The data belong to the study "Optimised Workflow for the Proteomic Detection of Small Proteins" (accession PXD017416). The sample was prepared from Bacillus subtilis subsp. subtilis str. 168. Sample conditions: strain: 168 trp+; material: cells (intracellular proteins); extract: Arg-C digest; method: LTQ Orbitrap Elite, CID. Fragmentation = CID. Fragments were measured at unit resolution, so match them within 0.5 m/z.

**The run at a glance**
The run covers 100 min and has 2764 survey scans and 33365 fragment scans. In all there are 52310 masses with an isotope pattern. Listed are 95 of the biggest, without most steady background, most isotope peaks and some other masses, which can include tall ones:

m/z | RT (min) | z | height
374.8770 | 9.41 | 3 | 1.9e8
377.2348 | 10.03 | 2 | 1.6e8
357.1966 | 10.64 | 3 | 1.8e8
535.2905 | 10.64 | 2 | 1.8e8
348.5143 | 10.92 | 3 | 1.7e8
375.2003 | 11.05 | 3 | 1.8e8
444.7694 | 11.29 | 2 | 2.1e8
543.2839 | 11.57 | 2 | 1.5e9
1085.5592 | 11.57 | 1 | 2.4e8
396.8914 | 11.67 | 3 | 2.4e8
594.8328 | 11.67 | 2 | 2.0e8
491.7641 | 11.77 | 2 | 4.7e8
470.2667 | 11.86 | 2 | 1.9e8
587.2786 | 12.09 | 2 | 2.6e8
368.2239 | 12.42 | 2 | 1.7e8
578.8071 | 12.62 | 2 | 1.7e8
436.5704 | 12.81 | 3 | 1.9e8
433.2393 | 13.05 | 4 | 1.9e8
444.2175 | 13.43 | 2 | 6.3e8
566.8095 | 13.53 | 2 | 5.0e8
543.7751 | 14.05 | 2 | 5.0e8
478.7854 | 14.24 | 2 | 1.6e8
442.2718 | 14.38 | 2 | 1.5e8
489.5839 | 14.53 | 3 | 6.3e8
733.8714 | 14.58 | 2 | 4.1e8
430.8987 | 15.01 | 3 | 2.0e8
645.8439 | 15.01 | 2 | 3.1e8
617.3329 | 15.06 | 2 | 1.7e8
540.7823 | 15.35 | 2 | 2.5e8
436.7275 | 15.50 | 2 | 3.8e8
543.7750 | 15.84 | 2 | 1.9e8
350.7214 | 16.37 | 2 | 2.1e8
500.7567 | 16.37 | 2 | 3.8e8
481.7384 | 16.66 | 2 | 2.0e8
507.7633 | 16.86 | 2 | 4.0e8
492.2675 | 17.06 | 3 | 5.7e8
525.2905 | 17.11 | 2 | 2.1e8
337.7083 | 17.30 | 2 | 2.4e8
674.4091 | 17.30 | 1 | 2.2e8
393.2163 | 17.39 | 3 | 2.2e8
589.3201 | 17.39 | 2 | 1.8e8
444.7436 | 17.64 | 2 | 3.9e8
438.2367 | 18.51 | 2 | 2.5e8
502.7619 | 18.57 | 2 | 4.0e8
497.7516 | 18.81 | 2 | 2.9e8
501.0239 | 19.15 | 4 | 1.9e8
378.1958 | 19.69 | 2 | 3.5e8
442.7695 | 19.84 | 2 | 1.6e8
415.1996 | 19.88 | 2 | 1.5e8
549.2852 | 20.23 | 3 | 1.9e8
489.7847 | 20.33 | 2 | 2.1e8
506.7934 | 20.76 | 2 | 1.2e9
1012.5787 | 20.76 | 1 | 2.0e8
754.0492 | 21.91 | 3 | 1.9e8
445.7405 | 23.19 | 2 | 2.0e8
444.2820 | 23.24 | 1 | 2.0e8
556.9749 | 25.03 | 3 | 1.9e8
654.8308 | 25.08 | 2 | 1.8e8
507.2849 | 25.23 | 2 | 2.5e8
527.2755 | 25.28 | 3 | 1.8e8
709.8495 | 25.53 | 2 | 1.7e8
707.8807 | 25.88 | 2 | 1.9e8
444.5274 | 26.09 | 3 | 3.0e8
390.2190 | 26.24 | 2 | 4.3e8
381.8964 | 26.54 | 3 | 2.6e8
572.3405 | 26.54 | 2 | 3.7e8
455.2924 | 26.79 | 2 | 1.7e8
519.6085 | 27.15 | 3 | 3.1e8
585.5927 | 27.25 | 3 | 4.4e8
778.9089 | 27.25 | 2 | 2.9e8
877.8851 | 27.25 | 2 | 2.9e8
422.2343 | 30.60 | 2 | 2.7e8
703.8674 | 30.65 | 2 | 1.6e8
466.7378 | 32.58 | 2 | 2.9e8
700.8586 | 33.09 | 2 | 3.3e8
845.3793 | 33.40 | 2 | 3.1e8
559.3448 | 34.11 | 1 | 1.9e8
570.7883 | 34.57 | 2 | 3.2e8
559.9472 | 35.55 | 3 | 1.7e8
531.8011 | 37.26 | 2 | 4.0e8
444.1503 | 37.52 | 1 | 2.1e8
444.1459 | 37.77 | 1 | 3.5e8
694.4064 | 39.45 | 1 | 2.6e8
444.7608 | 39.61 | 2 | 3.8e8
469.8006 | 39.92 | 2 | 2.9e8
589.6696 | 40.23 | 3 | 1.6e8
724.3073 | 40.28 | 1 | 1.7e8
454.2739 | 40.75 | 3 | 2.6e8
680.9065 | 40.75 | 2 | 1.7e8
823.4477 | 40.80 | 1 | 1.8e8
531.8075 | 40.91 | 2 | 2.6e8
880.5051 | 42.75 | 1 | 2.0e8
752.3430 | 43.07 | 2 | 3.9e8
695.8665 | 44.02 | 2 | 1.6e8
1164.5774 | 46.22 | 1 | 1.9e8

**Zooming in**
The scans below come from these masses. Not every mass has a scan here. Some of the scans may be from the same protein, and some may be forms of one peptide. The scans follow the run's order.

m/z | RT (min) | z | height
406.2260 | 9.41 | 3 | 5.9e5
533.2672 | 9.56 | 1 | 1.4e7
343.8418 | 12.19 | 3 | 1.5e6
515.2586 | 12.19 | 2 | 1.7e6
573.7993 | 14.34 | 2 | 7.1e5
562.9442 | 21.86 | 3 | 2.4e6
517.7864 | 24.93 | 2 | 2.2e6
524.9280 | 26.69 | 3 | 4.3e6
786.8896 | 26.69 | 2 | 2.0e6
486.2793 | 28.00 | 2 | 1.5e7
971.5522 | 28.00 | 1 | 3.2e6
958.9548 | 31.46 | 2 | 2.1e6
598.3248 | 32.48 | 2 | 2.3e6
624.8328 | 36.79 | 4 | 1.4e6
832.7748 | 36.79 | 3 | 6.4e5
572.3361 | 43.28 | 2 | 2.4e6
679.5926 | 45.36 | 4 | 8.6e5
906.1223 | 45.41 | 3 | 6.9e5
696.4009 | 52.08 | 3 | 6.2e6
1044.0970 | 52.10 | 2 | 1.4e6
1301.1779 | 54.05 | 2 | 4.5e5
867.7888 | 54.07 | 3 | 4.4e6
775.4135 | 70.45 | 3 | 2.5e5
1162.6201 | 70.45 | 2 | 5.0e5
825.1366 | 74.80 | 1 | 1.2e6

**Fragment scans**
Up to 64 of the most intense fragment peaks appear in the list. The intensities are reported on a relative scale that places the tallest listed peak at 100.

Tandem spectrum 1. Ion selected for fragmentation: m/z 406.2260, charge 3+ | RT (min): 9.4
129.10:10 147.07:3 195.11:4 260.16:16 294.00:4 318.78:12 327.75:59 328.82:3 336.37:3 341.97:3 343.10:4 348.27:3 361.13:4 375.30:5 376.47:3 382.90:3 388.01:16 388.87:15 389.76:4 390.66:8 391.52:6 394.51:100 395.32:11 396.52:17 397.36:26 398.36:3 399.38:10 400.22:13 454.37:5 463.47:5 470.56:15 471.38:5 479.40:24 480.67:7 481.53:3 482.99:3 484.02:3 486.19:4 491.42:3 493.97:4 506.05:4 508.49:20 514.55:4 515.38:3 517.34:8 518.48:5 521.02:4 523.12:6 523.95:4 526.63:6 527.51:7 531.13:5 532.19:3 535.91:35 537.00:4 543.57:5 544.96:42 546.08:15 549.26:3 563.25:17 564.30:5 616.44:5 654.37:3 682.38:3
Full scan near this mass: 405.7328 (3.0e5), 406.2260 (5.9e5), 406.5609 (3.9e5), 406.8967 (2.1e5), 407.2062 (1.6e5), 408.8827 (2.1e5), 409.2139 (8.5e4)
Annotated peaks:
y1-18: 129.10
y1: 147.07
y2: 260.16
y5-18(2+): 318.78
y5(2+): 327.75
parent-18(3+): 400.22
b8-18(2+) or b8-17(2+): 470.56
b8(2+): 479.40
y4: 517.34
b9(2+): 535.91
y9(2+): 544.96
b5: 563.25
b5+i: 564.30
y5: 654.37
Best hit: KYGVDHKEIK
How sure: 99%

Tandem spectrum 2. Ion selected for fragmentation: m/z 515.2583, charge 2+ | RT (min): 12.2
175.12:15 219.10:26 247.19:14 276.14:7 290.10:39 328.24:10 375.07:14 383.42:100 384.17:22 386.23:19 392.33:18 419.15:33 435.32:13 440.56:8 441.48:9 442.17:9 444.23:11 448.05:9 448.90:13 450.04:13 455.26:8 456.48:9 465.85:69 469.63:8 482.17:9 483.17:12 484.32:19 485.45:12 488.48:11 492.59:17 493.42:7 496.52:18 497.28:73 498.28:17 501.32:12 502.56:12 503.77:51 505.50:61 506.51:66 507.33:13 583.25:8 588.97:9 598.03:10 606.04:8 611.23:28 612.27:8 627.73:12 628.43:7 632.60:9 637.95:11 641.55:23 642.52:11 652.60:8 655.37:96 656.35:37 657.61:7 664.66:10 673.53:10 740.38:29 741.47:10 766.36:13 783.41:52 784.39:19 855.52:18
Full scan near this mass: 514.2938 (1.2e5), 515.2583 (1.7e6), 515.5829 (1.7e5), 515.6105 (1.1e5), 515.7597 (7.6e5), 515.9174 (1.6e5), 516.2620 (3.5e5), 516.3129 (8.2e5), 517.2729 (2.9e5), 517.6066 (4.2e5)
Annotated peaks:
y1: 175.12
a2: 219.10
b2: 247.19
y2: 290.10
y5(2+): 328.24
b3: 375.07
y6(2+): 392.33
y3: 419.15
y7(2+): 465.85
parent-18(2+): 506.51
a5: 583.25
y5: 655.37
y5+i: 656.35
b6: 740.38
b6+i: 741.47
y6-17: 766.36
y6: 783.41
y6+i: 784.39
b7: 855.52
Best hit: VFQHVEDR
How sure: 99%

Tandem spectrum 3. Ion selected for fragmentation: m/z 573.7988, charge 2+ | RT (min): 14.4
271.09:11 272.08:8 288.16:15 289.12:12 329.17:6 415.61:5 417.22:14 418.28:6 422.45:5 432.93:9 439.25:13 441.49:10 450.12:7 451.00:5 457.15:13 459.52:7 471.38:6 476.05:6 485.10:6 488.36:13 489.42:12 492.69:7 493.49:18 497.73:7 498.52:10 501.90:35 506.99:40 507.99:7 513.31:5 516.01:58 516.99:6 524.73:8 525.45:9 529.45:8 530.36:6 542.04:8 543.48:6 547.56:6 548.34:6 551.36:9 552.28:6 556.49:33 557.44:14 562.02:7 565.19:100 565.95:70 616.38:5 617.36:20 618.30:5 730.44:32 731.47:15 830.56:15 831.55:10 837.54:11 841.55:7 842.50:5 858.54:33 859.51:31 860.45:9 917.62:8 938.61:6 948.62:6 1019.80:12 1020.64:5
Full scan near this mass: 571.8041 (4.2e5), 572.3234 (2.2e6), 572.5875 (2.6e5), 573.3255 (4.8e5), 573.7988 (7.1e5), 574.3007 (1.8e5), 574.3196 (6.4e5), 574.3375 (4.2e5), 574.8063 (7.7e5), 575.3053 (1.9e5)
Annotated peaks:
b2-18: 271.09
y2: 288.16
b2: 289.12
b3 or y3: 417.22
y4-17: 471.38
y4: 488.36
b4-17: 513.31
parent-18(2+): 565.19
y5: 617.36
y5+i: 618.30
y6: 730.44
y6+i: 731.47
y7: 858.54
Best hit: C[Carbamidomethyl]KQIEAELR
How sure: 99%

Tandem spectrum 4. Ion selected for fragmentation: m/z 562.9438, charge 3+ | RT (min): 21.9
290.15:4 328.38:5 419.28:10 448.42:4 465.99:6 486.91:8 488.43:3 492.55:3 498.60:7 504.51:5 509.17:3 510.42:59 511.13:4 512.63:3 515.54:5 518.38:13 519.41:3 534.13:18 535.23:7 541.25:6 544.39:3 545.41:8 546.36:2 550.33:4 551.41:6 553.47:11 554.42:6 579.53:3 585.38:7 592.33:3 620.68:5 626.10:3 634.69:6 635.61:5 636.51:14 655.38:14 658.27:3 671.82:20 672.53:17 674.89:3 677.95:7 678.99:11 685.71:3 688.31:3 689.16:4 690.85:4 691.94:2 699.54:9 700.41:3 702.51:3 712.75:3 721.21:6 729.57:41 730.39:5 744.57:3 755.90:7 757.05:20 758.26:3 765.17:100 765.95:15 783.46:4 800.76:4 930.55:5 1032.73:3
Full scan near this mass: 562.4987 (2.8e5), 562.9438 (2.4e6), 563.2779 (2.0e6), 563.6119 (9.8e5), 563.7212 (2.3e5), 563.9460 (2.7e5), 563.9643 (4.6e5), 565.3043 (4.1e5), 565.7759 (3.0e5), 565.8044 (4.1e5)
Compared with scan 2, the neutral mass is about 657.31 Da heavier. Shared peaks include scan 2's y2, y3, y5, y6 and y7(2+). Shifted by that mass: that scan's b3 to 1032.73 (b10 here).
Annotated peaks:
y2: 290.15
y3: 419.28
y7(2+): 465.99
y13(3+): 510.42
y4: 518.38
y4+i: 519.41
y14(3+): 534.13
y9(2+): 579.53
b11(2+): 585.38
y10(2+): 636.51
y5: 655.38
b7: 658.27
y11(2+): 671.82
b13(2+): 699.54
y12(2+): 729.57
b14(2+): 757.05
y13(2+): 765.17
y6: 783.46
y7: 930.55
b10: 1032.73
Best hit: SAADANKVFQHVEDR
How sure: 99%

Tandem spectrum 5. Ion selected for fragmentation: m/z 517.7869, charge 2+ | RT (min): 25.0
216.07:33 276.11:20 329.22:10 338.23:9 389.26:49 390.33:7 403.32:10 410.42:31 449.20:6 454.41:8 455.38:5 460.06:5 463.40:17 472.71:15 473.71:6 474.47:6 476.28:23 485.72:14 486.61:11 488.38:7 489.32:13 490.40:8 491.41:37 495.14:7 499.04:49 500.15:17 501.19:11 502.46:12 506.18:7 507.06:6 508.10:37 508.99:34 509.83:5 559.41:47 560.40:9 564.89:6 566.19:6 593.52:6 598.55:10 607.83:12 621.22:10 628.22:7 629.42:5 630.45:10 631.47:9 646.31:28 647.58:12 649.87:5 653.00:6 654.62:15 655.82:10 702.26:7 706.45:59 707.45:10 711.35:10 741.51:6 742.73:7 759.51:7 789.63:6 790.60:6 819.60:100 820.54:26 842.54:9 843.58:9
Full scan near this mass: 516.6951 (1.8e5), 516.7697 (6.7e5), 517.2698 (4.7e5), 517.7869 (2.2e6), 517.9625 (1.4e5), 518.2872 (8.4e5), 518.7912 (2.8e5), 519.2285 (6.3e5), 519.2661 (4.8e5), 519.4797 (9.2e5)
Annotated peaks:
b2: 216.07
y2: 276.11
b3: 329.22
y3: 389.26
y3+i: 390.33
y7(2+): 410.42
b4: 476.28
y4: 502.46
y5: 559.41
y5+i: 560.40
b6-18: 628.22
b6: 646.31
y6: 706.45
y6+i: 707.45
b7-18: 741.51
b7: 759.51
y7: 819.60
y7+i: 820.54
b8-18: 842.54
b8-17: 843.58
Best hit: SQLM[Oxidation]GIITR
How sure: 99%

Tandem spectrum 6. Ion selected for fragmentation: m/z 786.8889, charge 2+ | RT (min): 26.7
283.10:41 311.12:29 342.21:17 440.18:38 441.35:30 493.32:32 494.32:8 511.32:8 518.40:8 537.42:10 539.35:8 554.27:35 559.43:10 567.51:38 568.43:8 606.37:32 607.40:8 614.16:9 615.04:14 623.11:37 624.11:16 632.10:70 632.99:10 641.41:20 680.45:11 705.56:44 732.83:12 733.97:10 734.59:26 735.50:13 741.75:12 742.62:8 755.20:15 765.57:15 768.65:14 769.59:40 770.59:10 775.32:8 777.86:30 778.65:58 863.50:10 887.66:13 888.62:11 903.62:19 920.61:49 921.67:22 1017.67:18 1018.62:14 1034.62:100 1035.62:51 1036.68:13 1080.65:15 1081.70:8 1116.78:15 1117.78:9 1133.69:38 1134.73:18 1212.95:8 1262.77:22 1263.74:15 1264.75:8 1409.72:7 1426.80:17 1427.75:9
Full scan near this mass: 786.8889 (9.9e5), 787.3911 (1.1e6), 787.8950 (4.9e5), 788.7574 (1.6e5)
Annotated peaks:
a2: 283.10
b2: 311.12
b3: 440.18
y4: 493.32
y4+i: 494.32
a4: 511.32
b4: 539.35
y10(2+): 567.51
y5: 606.37
y5+i: 607.40
y11(2+): 632.10
y12(2+): 705.56
y6: 734.59
y6+i: 735.50
parent-18(2+): 777.86
y7: 863.50
y8: 920.61
y8+i: 921.67
y9: 1034.62
y9+i: 1035.62
b9: 1080.65
b9+i: 1081.70
y10: 1133.69
y10+i: 1134.73
y11: 1262.77
y11+i: 1263.74
b12: 1426.80
b12+i: 1427.75
Best hit: YFEVNGEKIC[Carbamidomethyl]SVK
How sure: 99%

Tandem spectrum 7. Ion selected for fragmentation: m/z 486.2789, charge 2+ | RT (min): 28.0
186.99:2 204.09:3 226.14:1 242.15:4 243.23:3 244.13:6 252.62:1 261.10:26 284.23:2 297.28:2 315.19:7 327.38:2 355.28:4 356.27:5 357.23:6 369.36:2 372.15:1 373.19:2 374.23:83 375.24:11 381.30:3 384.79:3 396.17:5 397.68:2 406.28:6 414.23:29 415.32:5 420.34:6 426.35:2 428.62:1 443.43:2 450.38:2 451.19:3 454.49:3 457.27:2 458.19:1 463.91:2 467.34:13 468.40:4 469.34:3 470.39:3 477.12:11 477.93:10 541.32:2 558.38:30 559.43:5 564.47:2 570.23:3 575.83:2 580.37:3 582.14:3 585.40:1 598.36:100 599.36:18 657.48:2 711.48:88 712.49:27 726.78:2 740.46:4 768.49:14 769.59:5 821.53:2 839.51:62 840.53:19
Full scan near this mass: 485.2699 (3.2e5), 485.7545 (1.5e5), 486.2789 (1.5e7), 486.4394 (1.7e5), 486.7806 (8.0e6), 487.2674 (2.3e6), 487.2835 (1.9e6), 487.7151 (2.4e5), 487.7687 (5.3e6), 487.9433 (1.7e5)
Annotated peaks:
y2: 204.09
y3: 261.10
b3-18: 297.28
b3: 315.19
y4-17: 357.23
y4: 374.23
y4+i: 375.24
b4-18: 396.17
b4: 414.23
b4+i: 415.32
b5-18: 467.34
parent-18(2+): 477.12
y6: 558.38
y6+i: 559.43
b6-18: 580.37
b6: 598.36
b6+i: 599.36
b7: 711.48
b7+i: 712.49
a8: 740.46
b8: 768.49
b8+i: 769.59
b9: 839.51
b9+i: 840.53
Best hit: KDAVAIIGAN
How sure: 99%

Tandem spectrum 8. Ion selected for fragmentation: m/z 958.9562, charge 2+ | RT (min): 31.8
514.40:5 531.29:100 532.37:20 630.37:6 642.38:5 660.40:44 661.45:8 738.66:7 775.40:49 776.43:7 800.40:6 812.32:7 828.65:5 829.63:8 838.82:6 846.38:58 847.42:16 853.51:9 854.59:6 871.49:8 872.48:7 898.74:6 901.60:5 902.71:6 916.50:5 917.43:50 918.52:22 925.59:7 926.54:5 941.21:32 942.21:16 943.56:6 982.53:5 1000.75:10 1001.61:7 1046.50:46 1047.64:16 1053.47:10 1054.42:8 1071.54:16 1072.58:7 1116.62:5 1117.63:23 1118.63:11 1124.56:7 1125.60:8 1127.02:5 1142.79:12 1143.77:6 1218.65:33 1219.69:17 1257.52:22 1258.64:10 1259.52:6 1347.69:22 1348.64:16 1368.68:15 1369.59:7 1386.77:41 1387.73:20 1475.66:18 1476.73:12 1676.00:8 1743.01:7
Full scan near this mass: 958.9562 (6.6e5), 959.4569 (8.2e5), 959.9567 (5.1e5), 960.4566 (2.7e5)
Annotated peaks:
y4-17: 514.40
y4: 531.29
y4+i: 532.37
y5-18: 642.38
y5: 660.40
y5+i: 661.45
y6: 775.40
y6+i: 776.43
b7: 800.40
y7: 846.38
y7+i: 847.42
b8-18: 853.51
b8: 871.49
y8: 917.43
y8+i: 918.52
b9-18: 982.53
y9: 1046.50
y9+i: 1047.64
b10-18: 1053.47
b10-18+i: 1054.42
b10: 1071.54
b10+i: 1072.58
y10: 1117.63
y10+i: 1118.63
b11-18: 1124.56
b11-17: 1125.60
y11: 1218.65
y11+i: 1219.69
b12: 1257.52
b12+i: 1258.64
y12: 1347.69
y12+i: 1348.64
b13-18: 1368.68
b13: 1386.77
b13+i: 1387.73
y13: 1475.66
y13+i: 1476.73
y15: 1676.00
b16: 1743.01
Best hit: LQSLQETAEAAN[Deamidated]EPMQR
How sure: 99%

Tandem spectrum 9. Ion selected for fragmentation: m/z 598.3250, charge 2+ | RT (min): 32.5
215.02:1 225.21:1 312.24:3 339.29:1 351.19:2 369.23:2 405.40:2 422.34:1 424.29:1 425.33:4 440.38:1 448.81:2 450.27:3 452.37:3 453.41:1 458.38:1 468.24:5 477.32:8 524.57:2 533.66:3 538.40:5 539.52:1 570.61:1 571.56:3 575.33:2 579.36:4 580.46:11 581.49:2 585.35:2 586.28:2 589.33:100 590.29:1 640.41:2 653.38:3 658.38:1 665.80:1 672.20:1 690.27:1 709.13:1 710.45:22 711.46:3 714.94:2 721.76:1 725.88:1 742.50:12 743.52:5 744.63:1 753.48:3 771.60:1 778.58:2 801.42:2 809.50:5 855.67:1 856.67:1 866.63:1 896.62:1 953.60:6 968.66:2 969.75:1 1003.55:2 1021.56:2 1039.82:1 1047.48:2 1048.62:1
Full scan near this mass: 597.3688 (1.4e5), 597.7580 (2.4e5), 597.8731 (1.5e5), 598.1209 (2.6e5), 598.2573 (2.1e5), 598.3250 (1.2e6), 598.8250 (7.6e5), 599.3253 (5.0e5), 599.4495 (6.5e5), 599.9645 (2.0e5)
Annotated peaks:
y2: 312.24
y3: 425.33
y8(2+): 448.81
b5-18: 468.24
y9(2+): 477.32
y4: 538.40
y4+i: 539.52
parent-18(2+): 589.33
y5: 653.38
y6: 710.45
y6+i: 711.46
b8-18: 753.48
y7: 809.50
y9: 953.60
b10-18: 1003.55
Best hit: ELGSVGDIIHR
How sure: 99%

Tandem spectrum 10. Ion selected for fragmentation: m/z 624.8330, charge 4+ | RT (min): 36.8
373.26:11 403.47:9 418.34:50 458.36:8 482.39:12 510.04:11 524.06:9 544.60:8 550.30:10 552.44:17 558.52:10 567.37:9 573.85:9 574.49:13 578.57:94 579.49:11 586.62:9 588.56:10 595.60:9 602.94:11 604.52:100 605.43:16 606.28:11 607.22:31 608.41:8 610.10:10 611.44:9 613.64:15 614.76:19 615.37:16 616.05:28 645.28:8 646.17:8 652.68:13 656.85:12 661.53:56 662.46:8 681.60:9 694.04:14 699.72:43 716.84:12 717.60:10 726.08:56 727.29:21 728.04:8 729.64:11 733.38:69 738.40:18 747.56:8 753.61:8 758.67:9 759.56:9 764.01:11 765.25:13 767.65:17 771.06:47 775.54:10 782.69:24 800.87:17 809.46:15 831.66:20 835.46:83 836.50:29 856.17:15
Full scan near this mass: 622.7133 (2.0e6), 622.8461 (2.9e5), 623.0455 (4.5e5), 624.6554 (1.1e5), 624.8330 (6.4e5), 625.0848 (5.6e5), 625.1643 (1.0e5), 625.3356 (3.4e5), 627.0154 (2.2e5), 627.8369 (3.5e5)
Annotated peaks:
y7(2+): 418.34
b9(2+): 524.06
y4: 552.44
b10(2+): 588.56
y10(2+): 604.52
b11(2+): 645.28
y11(2+): 661.53
b12(2+): 694.04
y17(3+): 699.72
y12(2+): 726.08
y18(3+): 733.38
y6: 738.40
b13(2+): 767.65
y19(3+): 771.06
y13(2+): 782.69
b14(2+): 831.66
y7: 835.46
y7+i: 836.50
y14(2+): 856.17
Best hit: ADLTKEKFIENPFKPGETLYR
How sure: 99%

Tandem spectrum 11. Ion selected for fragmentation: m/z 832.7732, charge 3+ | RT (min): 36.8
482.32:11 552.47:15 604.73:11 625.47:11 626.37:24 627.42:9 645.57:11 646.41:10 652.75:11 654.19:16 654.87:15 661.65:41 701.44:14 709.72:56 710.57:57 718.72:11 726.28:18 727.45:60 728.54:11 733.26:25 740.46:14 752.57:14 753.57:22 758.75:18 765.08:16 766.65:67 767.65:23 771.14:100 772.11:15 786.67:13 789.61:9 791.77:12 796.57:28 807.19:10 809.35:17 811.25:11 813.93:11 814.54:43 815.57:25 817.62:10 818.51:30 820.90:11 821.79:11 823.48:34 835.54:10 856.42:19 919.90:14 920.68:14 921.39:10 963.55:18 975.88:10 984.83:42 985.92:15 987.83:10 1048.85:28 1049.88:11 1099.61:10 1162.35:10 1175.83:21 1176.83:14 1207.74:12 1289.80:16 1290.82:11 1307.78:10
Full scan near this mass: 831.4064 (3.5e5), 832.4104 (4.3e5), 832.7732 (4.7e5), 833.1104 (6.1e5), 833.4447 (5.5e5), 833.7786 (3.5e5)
Same neutral mass as scan 10, at another charge and at about the same time. Recurring here: scan 10's b11(2+), y4, y7, y10(2+), y11(2+), y12(2+), y14(2+) and y19(3+).
Annotated peaks:
y4: 552.47
y10(2+): 604.73
b11(2+): 645.57
y11(2+): 661.65
y12(2+): 726.28
y19(3+): 771.14
b7: 786.67
y7-17: 818.51
y7: 835.54
y14(2+): 856.42
y8: 963.55
y16(2+): 984.83
y17(2+): 1048.85
b10: 1175.83
b10+i: 1176.83
y10: 1207.74
b11: 1289.80
b11+i: 1290.82
Best hit: ADLTKEKFIENPFKPGETLYR
How sure: 99%

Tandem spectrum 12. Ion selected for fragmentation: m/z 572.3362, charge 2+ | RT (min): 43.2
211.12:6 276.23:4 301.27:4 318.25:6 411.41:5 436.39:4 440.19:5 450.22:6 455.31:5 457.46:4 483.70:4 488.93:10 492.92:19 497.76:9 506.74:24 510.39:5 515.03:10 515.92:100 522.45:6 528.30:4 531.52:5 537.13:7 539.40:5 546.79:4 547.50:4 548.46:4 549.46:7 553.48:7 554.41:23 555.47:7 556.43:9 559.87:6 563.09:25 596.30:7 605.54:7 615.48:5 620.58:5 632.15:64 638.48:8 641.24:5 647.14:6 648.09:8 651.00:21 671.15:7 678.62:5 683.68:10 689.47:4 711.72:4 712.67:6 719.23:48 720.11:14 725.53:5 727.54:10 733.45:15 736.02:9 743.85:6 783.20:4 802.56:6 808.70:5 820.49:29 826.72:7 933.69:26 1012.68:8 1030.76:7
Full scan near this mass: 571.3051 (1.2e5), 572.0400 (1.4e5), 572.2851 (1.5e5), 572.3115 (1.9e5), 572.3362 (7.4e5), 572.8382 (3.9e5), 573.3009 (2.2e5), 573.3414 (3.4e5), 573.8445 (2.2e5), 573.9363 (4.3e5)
Annotated peaks:
b2: 211.12
y2: 318.25
b4: 411.41
y9(2+): 515.92
b5-17: 522.45
b5: 539.40
y5: 605.54
b6-18: 620.58
b6: 638.48
b7: 725.53
y6: 733.45
y7-18: 802.56
y7: 820.49
y8: 933.69
b9: 1012.68
y9: 1030.76
Best hit: LPLSKVSTWL
How sure: 99%

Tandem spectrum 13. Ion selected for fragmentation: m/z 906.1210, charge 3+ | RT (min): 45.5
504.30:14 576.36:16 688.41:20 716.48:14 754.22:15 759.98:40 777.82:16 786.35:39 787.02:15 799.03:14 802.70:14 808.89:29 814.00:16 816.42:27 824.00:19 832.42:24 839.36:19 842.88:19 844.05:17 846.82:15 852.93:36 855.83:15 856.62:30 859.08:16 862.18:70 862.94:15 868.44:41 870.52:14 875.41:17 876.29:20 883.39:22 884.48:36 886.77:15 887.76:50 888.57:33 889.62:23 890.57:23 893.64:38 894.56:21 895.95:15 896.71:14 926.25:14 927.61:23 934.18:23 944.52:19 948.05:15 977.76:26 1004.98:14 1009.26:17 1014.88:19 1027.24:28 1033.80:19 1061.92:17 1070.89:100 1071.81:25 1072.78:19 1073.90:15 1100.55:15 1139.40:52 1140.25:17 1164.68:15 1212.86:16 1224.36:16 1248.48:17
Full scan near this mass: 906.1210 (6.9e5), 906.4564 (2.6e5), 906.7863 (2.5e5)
Annotated peaks:
b5: 576.36
y7: 688.41
y20(3+): 759.98
y8: 816.42
y15(2+): 852.93
b23(3+): 862.18
b15(2+) or y23(3+): 886.77
y16(2+): 934.18
y9: 944.52
y17(2+): 977.76
b17(2+): 1014.88
y18(2+): 1027.24
y19(2+): 1070.89
y20(2+): 1139.40
y21(2+): 1212.86
b22(2+): 1224.36
y22(2+): 1248.48
Best hit: GYAFHSVSYLYELIKQKSSSASHL with an M+1 precursor
How sure: 80%
Close rivals: GYAFHSVSYLYELIKQ[Deamidated]KSSSASHL (confidence 15%)
The extra dalton could be deamidation or an isotope peak.

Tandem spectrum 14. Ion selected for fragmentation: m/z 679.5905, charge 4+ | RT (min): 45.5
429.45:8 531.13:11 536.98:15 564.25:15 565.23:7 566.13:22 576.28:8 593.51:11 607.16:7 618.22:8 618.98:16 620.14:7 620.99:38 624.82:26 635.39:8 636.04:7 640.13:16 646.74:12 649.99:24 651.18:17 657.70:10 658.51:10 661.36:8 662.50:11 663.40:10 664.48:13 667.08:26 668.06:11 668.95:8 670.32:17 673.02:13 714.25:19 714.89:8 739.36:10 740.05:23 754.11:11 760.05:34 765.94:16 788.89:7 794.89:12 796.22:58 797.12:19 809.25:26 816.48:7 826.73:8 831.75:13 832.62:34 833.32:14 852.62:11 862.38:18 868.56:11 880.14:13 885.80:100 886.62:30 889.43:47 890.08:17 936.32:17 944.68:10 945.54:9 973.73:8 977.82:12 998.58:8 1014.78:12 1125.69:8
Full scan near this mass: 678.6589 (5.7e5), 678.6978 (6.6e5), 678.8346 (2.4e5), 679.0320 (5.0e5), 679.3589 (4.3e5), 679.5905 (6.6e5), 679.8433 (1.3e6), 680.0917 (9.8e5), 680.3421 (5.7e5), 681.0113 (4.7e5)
Annotated peaks:
y10(2+): 536.98
b5: 576.28
y11(2+): 593.51
y12(2+): 649.99
y7-18: 670.32
y13(2+) or y19(3+): 714.25
y20(3+): 760.05
b13(2+): 765.94
y14(2+): 796.22
y8: 816.48
y22(3+): 832.62
y15(2+): 852.62
y9: 944.68
y17(2+): 977.82
b17(2+): 1014.78
b10: 1125.69
Best hit: GYAFHSVSYLYELIKQKSSSASHL
How sure: 99%

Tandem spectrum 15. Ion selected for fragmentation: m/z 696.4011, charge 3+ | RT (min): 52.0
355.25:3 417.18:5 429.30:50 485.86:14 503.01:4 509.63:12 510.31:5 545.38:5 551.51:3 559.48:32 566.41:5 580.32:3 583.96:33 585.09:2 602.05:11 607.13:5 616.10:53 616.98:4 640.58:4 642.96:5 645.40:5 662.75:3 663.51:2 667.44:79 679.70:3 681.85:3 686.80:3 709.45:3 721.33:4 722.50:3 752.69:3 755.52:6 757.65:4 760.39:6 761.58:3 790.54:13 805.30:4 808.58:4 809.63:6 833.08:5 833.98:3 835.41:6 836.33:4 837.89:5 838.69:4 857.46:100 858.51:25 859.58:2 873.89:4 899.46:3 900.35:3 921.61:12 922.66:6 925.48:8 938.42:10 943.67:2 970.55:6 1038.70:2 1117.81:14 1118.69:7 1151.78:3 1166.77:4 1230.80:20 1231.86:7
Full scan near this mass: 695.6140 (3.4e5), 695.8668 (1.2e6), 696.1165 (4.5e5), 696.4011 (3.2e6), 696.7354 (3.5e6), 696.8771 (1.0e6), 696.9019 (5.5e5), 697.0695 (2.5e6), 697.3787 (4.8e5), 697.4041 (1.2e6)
Annotated peaks:
y3: 417.18
y7(2+): 429.30
y8(2+): 485.86
b10(2+): 509.63
b11(2+): 559.48
y10(2+): 583.96
b12(2+): 616.10
y11(2+): 640.58
y5: 645.40
a7: 667.44
y6: 760.39
y6+i: 761.58
b8-18: 790.54
b8: 808.58
y14(2+): 809.63
y7: 857.46
y7+i: 858.51
b9: 921.61
b9+i: 922.66
y17(2+): 938.42
y8: 970.55
b11: 1117.81
b11+i: 1118.69
y10: 1166.77
b12: 1230.80
b12+i: 1231.86
Best hit: LVEAGPKILPVLPDDLIER
How sure: 99%

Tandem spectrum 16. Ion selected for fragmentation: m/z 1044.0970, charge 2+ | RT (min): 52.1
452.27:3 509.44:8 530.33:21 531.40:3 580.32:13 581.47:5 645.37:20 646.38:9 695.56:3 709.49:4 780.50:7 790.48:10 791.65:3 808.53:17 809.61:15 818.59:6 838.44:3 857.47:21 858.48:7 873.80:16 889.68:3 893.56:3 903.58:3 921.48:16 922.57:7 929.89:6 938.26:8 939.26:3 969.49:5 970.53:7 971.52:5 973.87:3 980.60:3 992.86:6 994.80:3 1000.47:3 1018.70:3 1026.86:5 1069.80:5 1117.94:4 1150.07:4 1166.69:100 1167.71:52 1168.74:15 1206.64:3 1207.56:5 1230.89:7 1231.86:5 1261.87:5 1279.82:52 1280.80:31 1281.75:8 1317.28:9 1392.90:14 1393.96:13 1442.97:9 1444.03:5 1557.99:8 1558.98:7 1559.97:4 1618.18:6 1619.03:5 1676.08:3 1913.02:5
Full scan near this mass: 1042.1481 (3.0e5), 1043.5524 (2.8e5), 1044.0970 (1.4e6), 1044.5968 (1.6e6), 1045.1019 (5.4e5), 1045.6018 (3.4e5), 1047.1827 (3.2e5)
The same neutral mass as scan 15, in a different charge state and at about the same time. The peaks in common include that scan's b8, b9, b12, y5, y7, y8, y10 and y17(2+).
Annotated peaks:
b5-18: 452.27
y4: 530.33
y4+i: 531.40
y5: 645.37
y5+i: 646.38
b7: 695.56
a8: 780.50
b8-18: 790.48
b8: 808.53
y7: 857.47
y7+i: 858.48
y16(2+): 873.80
a9: 893.56
b9-18: 903.58
b9: 921.48
b9+i: 922.57
y17(2+): 938.26
y8: 970.53
y8+i: 971.52
b10: 1018.70
y10: 1166.69
y10+i: 1167.71
b12: 1230.89
b12+i: 1231.86
y11-18: 1261.87
y11: 1279.82
y11+i: 1280.80
y12: 1392.90
y12+i: 1393.96
b14: 1442.97
b14+i: 1444.03
b15: 1557.99
b15+i: 1558.98
b18: 1913.02
Best hit: LVEAGPKILPVLPDDLIER
How sure: 99%

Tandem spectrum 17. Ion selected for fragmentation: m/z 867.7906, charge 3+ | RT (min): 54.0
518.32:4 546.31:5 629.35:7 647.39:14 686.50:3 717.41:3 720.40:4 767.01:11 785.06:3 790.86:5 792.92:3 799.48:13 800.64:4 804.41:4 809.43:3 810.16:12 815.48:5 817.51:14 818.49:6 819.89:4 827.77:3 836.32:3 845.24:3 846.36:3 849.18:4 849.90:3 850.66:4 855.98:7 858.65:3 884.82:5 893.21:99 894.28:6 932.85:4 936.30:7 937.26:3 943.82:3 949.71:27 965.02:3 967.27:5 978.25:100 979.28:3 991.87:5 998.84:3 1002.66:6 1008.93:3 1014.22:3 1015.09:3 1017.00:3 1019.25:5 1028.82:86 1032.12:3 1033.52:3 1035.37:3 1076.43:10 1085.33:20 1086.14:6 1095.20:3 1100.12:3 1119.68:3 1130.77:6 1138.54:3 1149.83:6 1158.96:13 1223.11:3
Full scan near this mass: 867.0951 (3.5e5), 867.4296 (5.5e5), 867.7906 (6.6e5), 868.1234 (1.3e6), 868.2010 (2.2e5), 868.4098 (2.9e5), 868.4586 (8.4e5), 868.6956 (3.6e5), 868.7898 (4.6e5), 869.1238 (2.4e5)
Annotated peaks:
b5: 546.31
y6 or b6: 647.39
y22-18(3+): 767.01
b8-18: 799.48
b8-18+i: 800.64
y23-18(3+) or y23-17(3+): 810.16
b8: 817.51
b8+i: 818.49
y17(2+): 893.21
y18(2+): 949.71
y19(2+) or b19(2+): 978.25
y20(2+): 1028.82
y21-18(2+) or y21-17(2+): 1076.43
y21(2+): 1085.33
y22(2+): 1158.96
Best hit: GVEFLTGLPVTNVEGNVIDLKDGSK
How sure: 90%

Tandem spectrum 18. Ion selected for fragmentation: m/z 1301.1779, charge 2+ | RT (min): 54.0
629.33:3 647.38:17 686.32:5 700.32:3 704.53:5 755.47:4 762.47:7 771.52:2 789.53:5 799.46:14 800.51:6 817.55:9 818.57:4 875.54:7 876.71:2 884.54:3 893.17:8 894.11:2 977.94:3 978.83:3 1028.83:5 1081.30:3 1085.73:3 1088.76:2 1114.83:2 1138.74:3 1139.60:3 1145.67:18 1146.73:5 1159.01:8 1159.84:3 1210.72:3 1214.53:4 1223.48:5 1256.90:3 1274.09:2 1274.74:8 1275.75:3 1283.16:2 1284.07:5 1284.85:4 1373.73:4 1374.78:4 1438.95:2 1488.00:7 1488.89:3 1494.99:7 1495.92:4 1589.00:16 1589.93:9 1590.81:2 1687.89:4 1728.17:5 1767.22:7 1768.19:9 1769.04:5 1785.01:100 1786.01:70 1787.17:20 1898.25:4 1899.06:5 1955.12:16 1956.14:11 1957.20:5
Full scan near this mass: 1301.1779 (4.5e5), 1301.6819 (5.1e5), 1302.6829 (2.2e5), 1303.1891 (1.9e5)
The same neutral mass as scan 17, at another charge and at about the same time. Recurring here: that scan's b8, y17(2+) and y22(2+).
Annotated peaks:
b6 or y6: 647.38
b7-18: 686.32
b7: 704.53
y7: 762.47
a8: 789.53
b8-18: 799.46
b8: 817.55
b8+i: 818.57
y8: 875.54
y8+i: 876.71
y17(2+): 893.17
y10: 1088.76
b11: 1114.83
y11: 1145.67
y11+i: 1146.73
y22(2+): 1159.01
b12-18: 1210.72
y12: 1274.74
y12+i: 1275.75
y13: 1373.73
b14-18: 1438.95
y15: 1589.00
y15+i: 1589.93
y16: 1687.89
y17: 1785.01
y17+i: 1786.01
y19 or b19: 1955.12
Best hit: GVEFLTGLPVTNVEGNVIDLKDGSK
How sure: 99%

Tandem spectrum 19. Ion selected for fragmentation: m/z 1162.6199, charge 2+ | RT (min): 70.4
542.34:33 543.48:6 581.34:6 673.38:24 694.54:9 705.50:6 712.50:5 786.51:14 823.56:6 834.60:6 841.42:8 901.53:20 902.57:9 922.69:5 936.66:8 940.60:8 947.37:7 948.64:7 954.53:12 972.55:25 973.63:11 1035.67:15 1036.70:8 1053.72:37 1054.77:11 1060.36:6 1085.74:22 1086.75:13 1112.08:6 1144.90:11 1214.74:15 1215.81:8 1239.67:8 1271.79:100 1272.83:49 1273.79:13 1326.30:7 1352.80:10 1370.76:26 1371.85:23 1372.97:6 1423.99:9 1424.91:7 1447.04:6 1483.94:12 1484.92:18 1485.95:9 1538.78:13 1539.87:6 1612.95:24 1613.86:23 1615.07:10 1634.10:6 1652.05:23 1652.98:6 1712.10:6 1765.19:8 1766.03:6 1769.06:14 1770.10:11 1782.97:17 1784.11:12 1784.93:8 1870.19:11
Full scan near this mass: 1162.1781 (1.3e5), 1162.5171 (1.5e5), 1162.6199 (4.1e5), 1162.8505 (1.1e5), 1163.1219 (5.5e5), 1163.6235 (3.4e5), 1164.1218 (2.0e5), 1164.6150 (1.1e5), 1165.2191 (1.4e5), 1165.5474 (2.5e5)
Annotated peaks:
y5: 542.34
y5+i: 543.48
y6: 673.38
b9-18: 694.54
b9: 712.50
y7: 786.51
b10-18: 823.56
b10: 841.42
y8: 901.53
y8+i: 902.57
b11-18: 936.66
b11: 954.53
y9: 972.55
y9+i: 973.63
b12-18: 1035.67
b12-18+i: 1036.70
b12: 1053.72
b12+i: 1054.77
y10: 1085.74
y10+i: 1086.75
y11: 1214.74
y11+i: 1215.81
b14: 1239.67
y12: 1271.79
y12+i: 1272.83
b15: 1352.80
y13: 1370.76
y13+i: 1371.85
y14: 1483.94
b17: 1538.78
b17+i: 1539.87
y15: 1612.95
y15+i: 1613.86
b18: 1652.05
b18+i: 1652.98
y16: 1712.10
y17: 1769.06
y17+i: 1770.10
b19: 1782.97
b19+i: 1784.11
y18: 1870.19
Best hit: IGGGGLTGVELVGELADIMPNLAK
How sure: 99%

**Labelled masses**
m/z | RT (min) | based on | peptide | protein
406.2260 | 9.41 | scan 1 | KYGVDHKEIK | yjlD
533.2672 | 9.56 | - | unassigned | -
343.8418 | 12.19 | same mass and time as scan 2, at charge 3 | VFQHVEDR | yjlD
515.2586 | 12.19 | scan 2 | VFQHVEDR | yjlD
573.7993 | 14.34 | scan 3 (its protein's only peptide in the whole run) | C[Carbamidomethyl]KQIEAELR | ygaB (rests on one peptide)
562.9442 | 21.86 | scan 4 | SAADANKVFQHVEDR | yjlD
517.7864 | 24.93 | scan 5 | SQLM[Oxidation]GIITR | ykuJ
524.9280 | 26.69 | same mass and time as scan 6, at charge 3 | YFEVNGEKIC[Carbamidomethyl]SVK | ykuJ
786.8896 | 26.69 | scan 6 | YFEVNGEKIC[Carbamidomethyl]SVK | ykuJ
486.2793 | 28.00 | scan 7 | KDAVAIIGAN | yjlD
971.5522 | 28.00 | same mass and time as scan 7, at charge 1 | KDAVAIIGAN | yjlD
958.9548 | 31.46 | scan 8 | LQSLQETAEAAN[Deamidated]EPMQR | ykuJ
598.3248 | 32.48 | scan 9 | ELGSVGDIIHR | pfkA
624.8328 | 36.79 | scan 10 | ADLTKEKFIENPFKPGETLYR | srfAC
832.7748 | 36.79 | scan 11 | ADLTKEKFIENPFKPGETLYR | srfAC
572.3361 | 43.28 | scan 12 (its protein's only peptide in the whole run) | LPLSKVSTWL | yodC (rests on one peptide)
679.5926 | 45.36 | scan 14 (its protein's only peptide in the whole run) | GYAFHSVSYLYELIKQKSSSASHL | yusE (rests on one peptide)
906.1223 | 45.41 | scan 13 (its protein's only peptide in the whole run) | GYAFHSVSYLYELIKQKSSSASHL with an M+1 precursor (uncertain) | yusE (rests on one peptide)
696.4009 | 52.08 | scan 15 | LVEAGPKILPVLPDDLIER | yjlD
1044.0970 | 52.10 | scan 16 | LVEAGPKILPVLPDDLIER | yjlD
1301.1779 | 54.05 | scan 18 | GVEFLTGLPVTNVEGNVIDLKDGSK | yjlD
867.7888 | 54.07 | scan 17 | GVEFLTGLPVTNVEGNVIDLKDGSK | yjlD
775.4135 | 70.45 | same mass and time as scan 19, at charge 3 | IGGGGLTGVELVGELADIMPNLAK | yjlD
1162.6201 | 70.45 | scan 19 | IGGGGLTGVELVGELADIMPNLAK | yjlD
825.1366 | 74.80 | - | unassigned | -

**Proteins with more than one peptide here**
- Scans 1, 2, 4, 7, 15, 16, 17, 18 and 19: 7 peptides of NADH dehydrogenase-like protein YjlD (yjlD, P80861). These scans cover residues 128-142, 159-192, 195-213, 222-246 and 351-360 of its 392 residues.
- Scans 5, 6 and 8: 3 peptides of Uncharacterized protein YkuJ (ykuJ, O34588). These scans cover residues 2-40 of its 79 residues.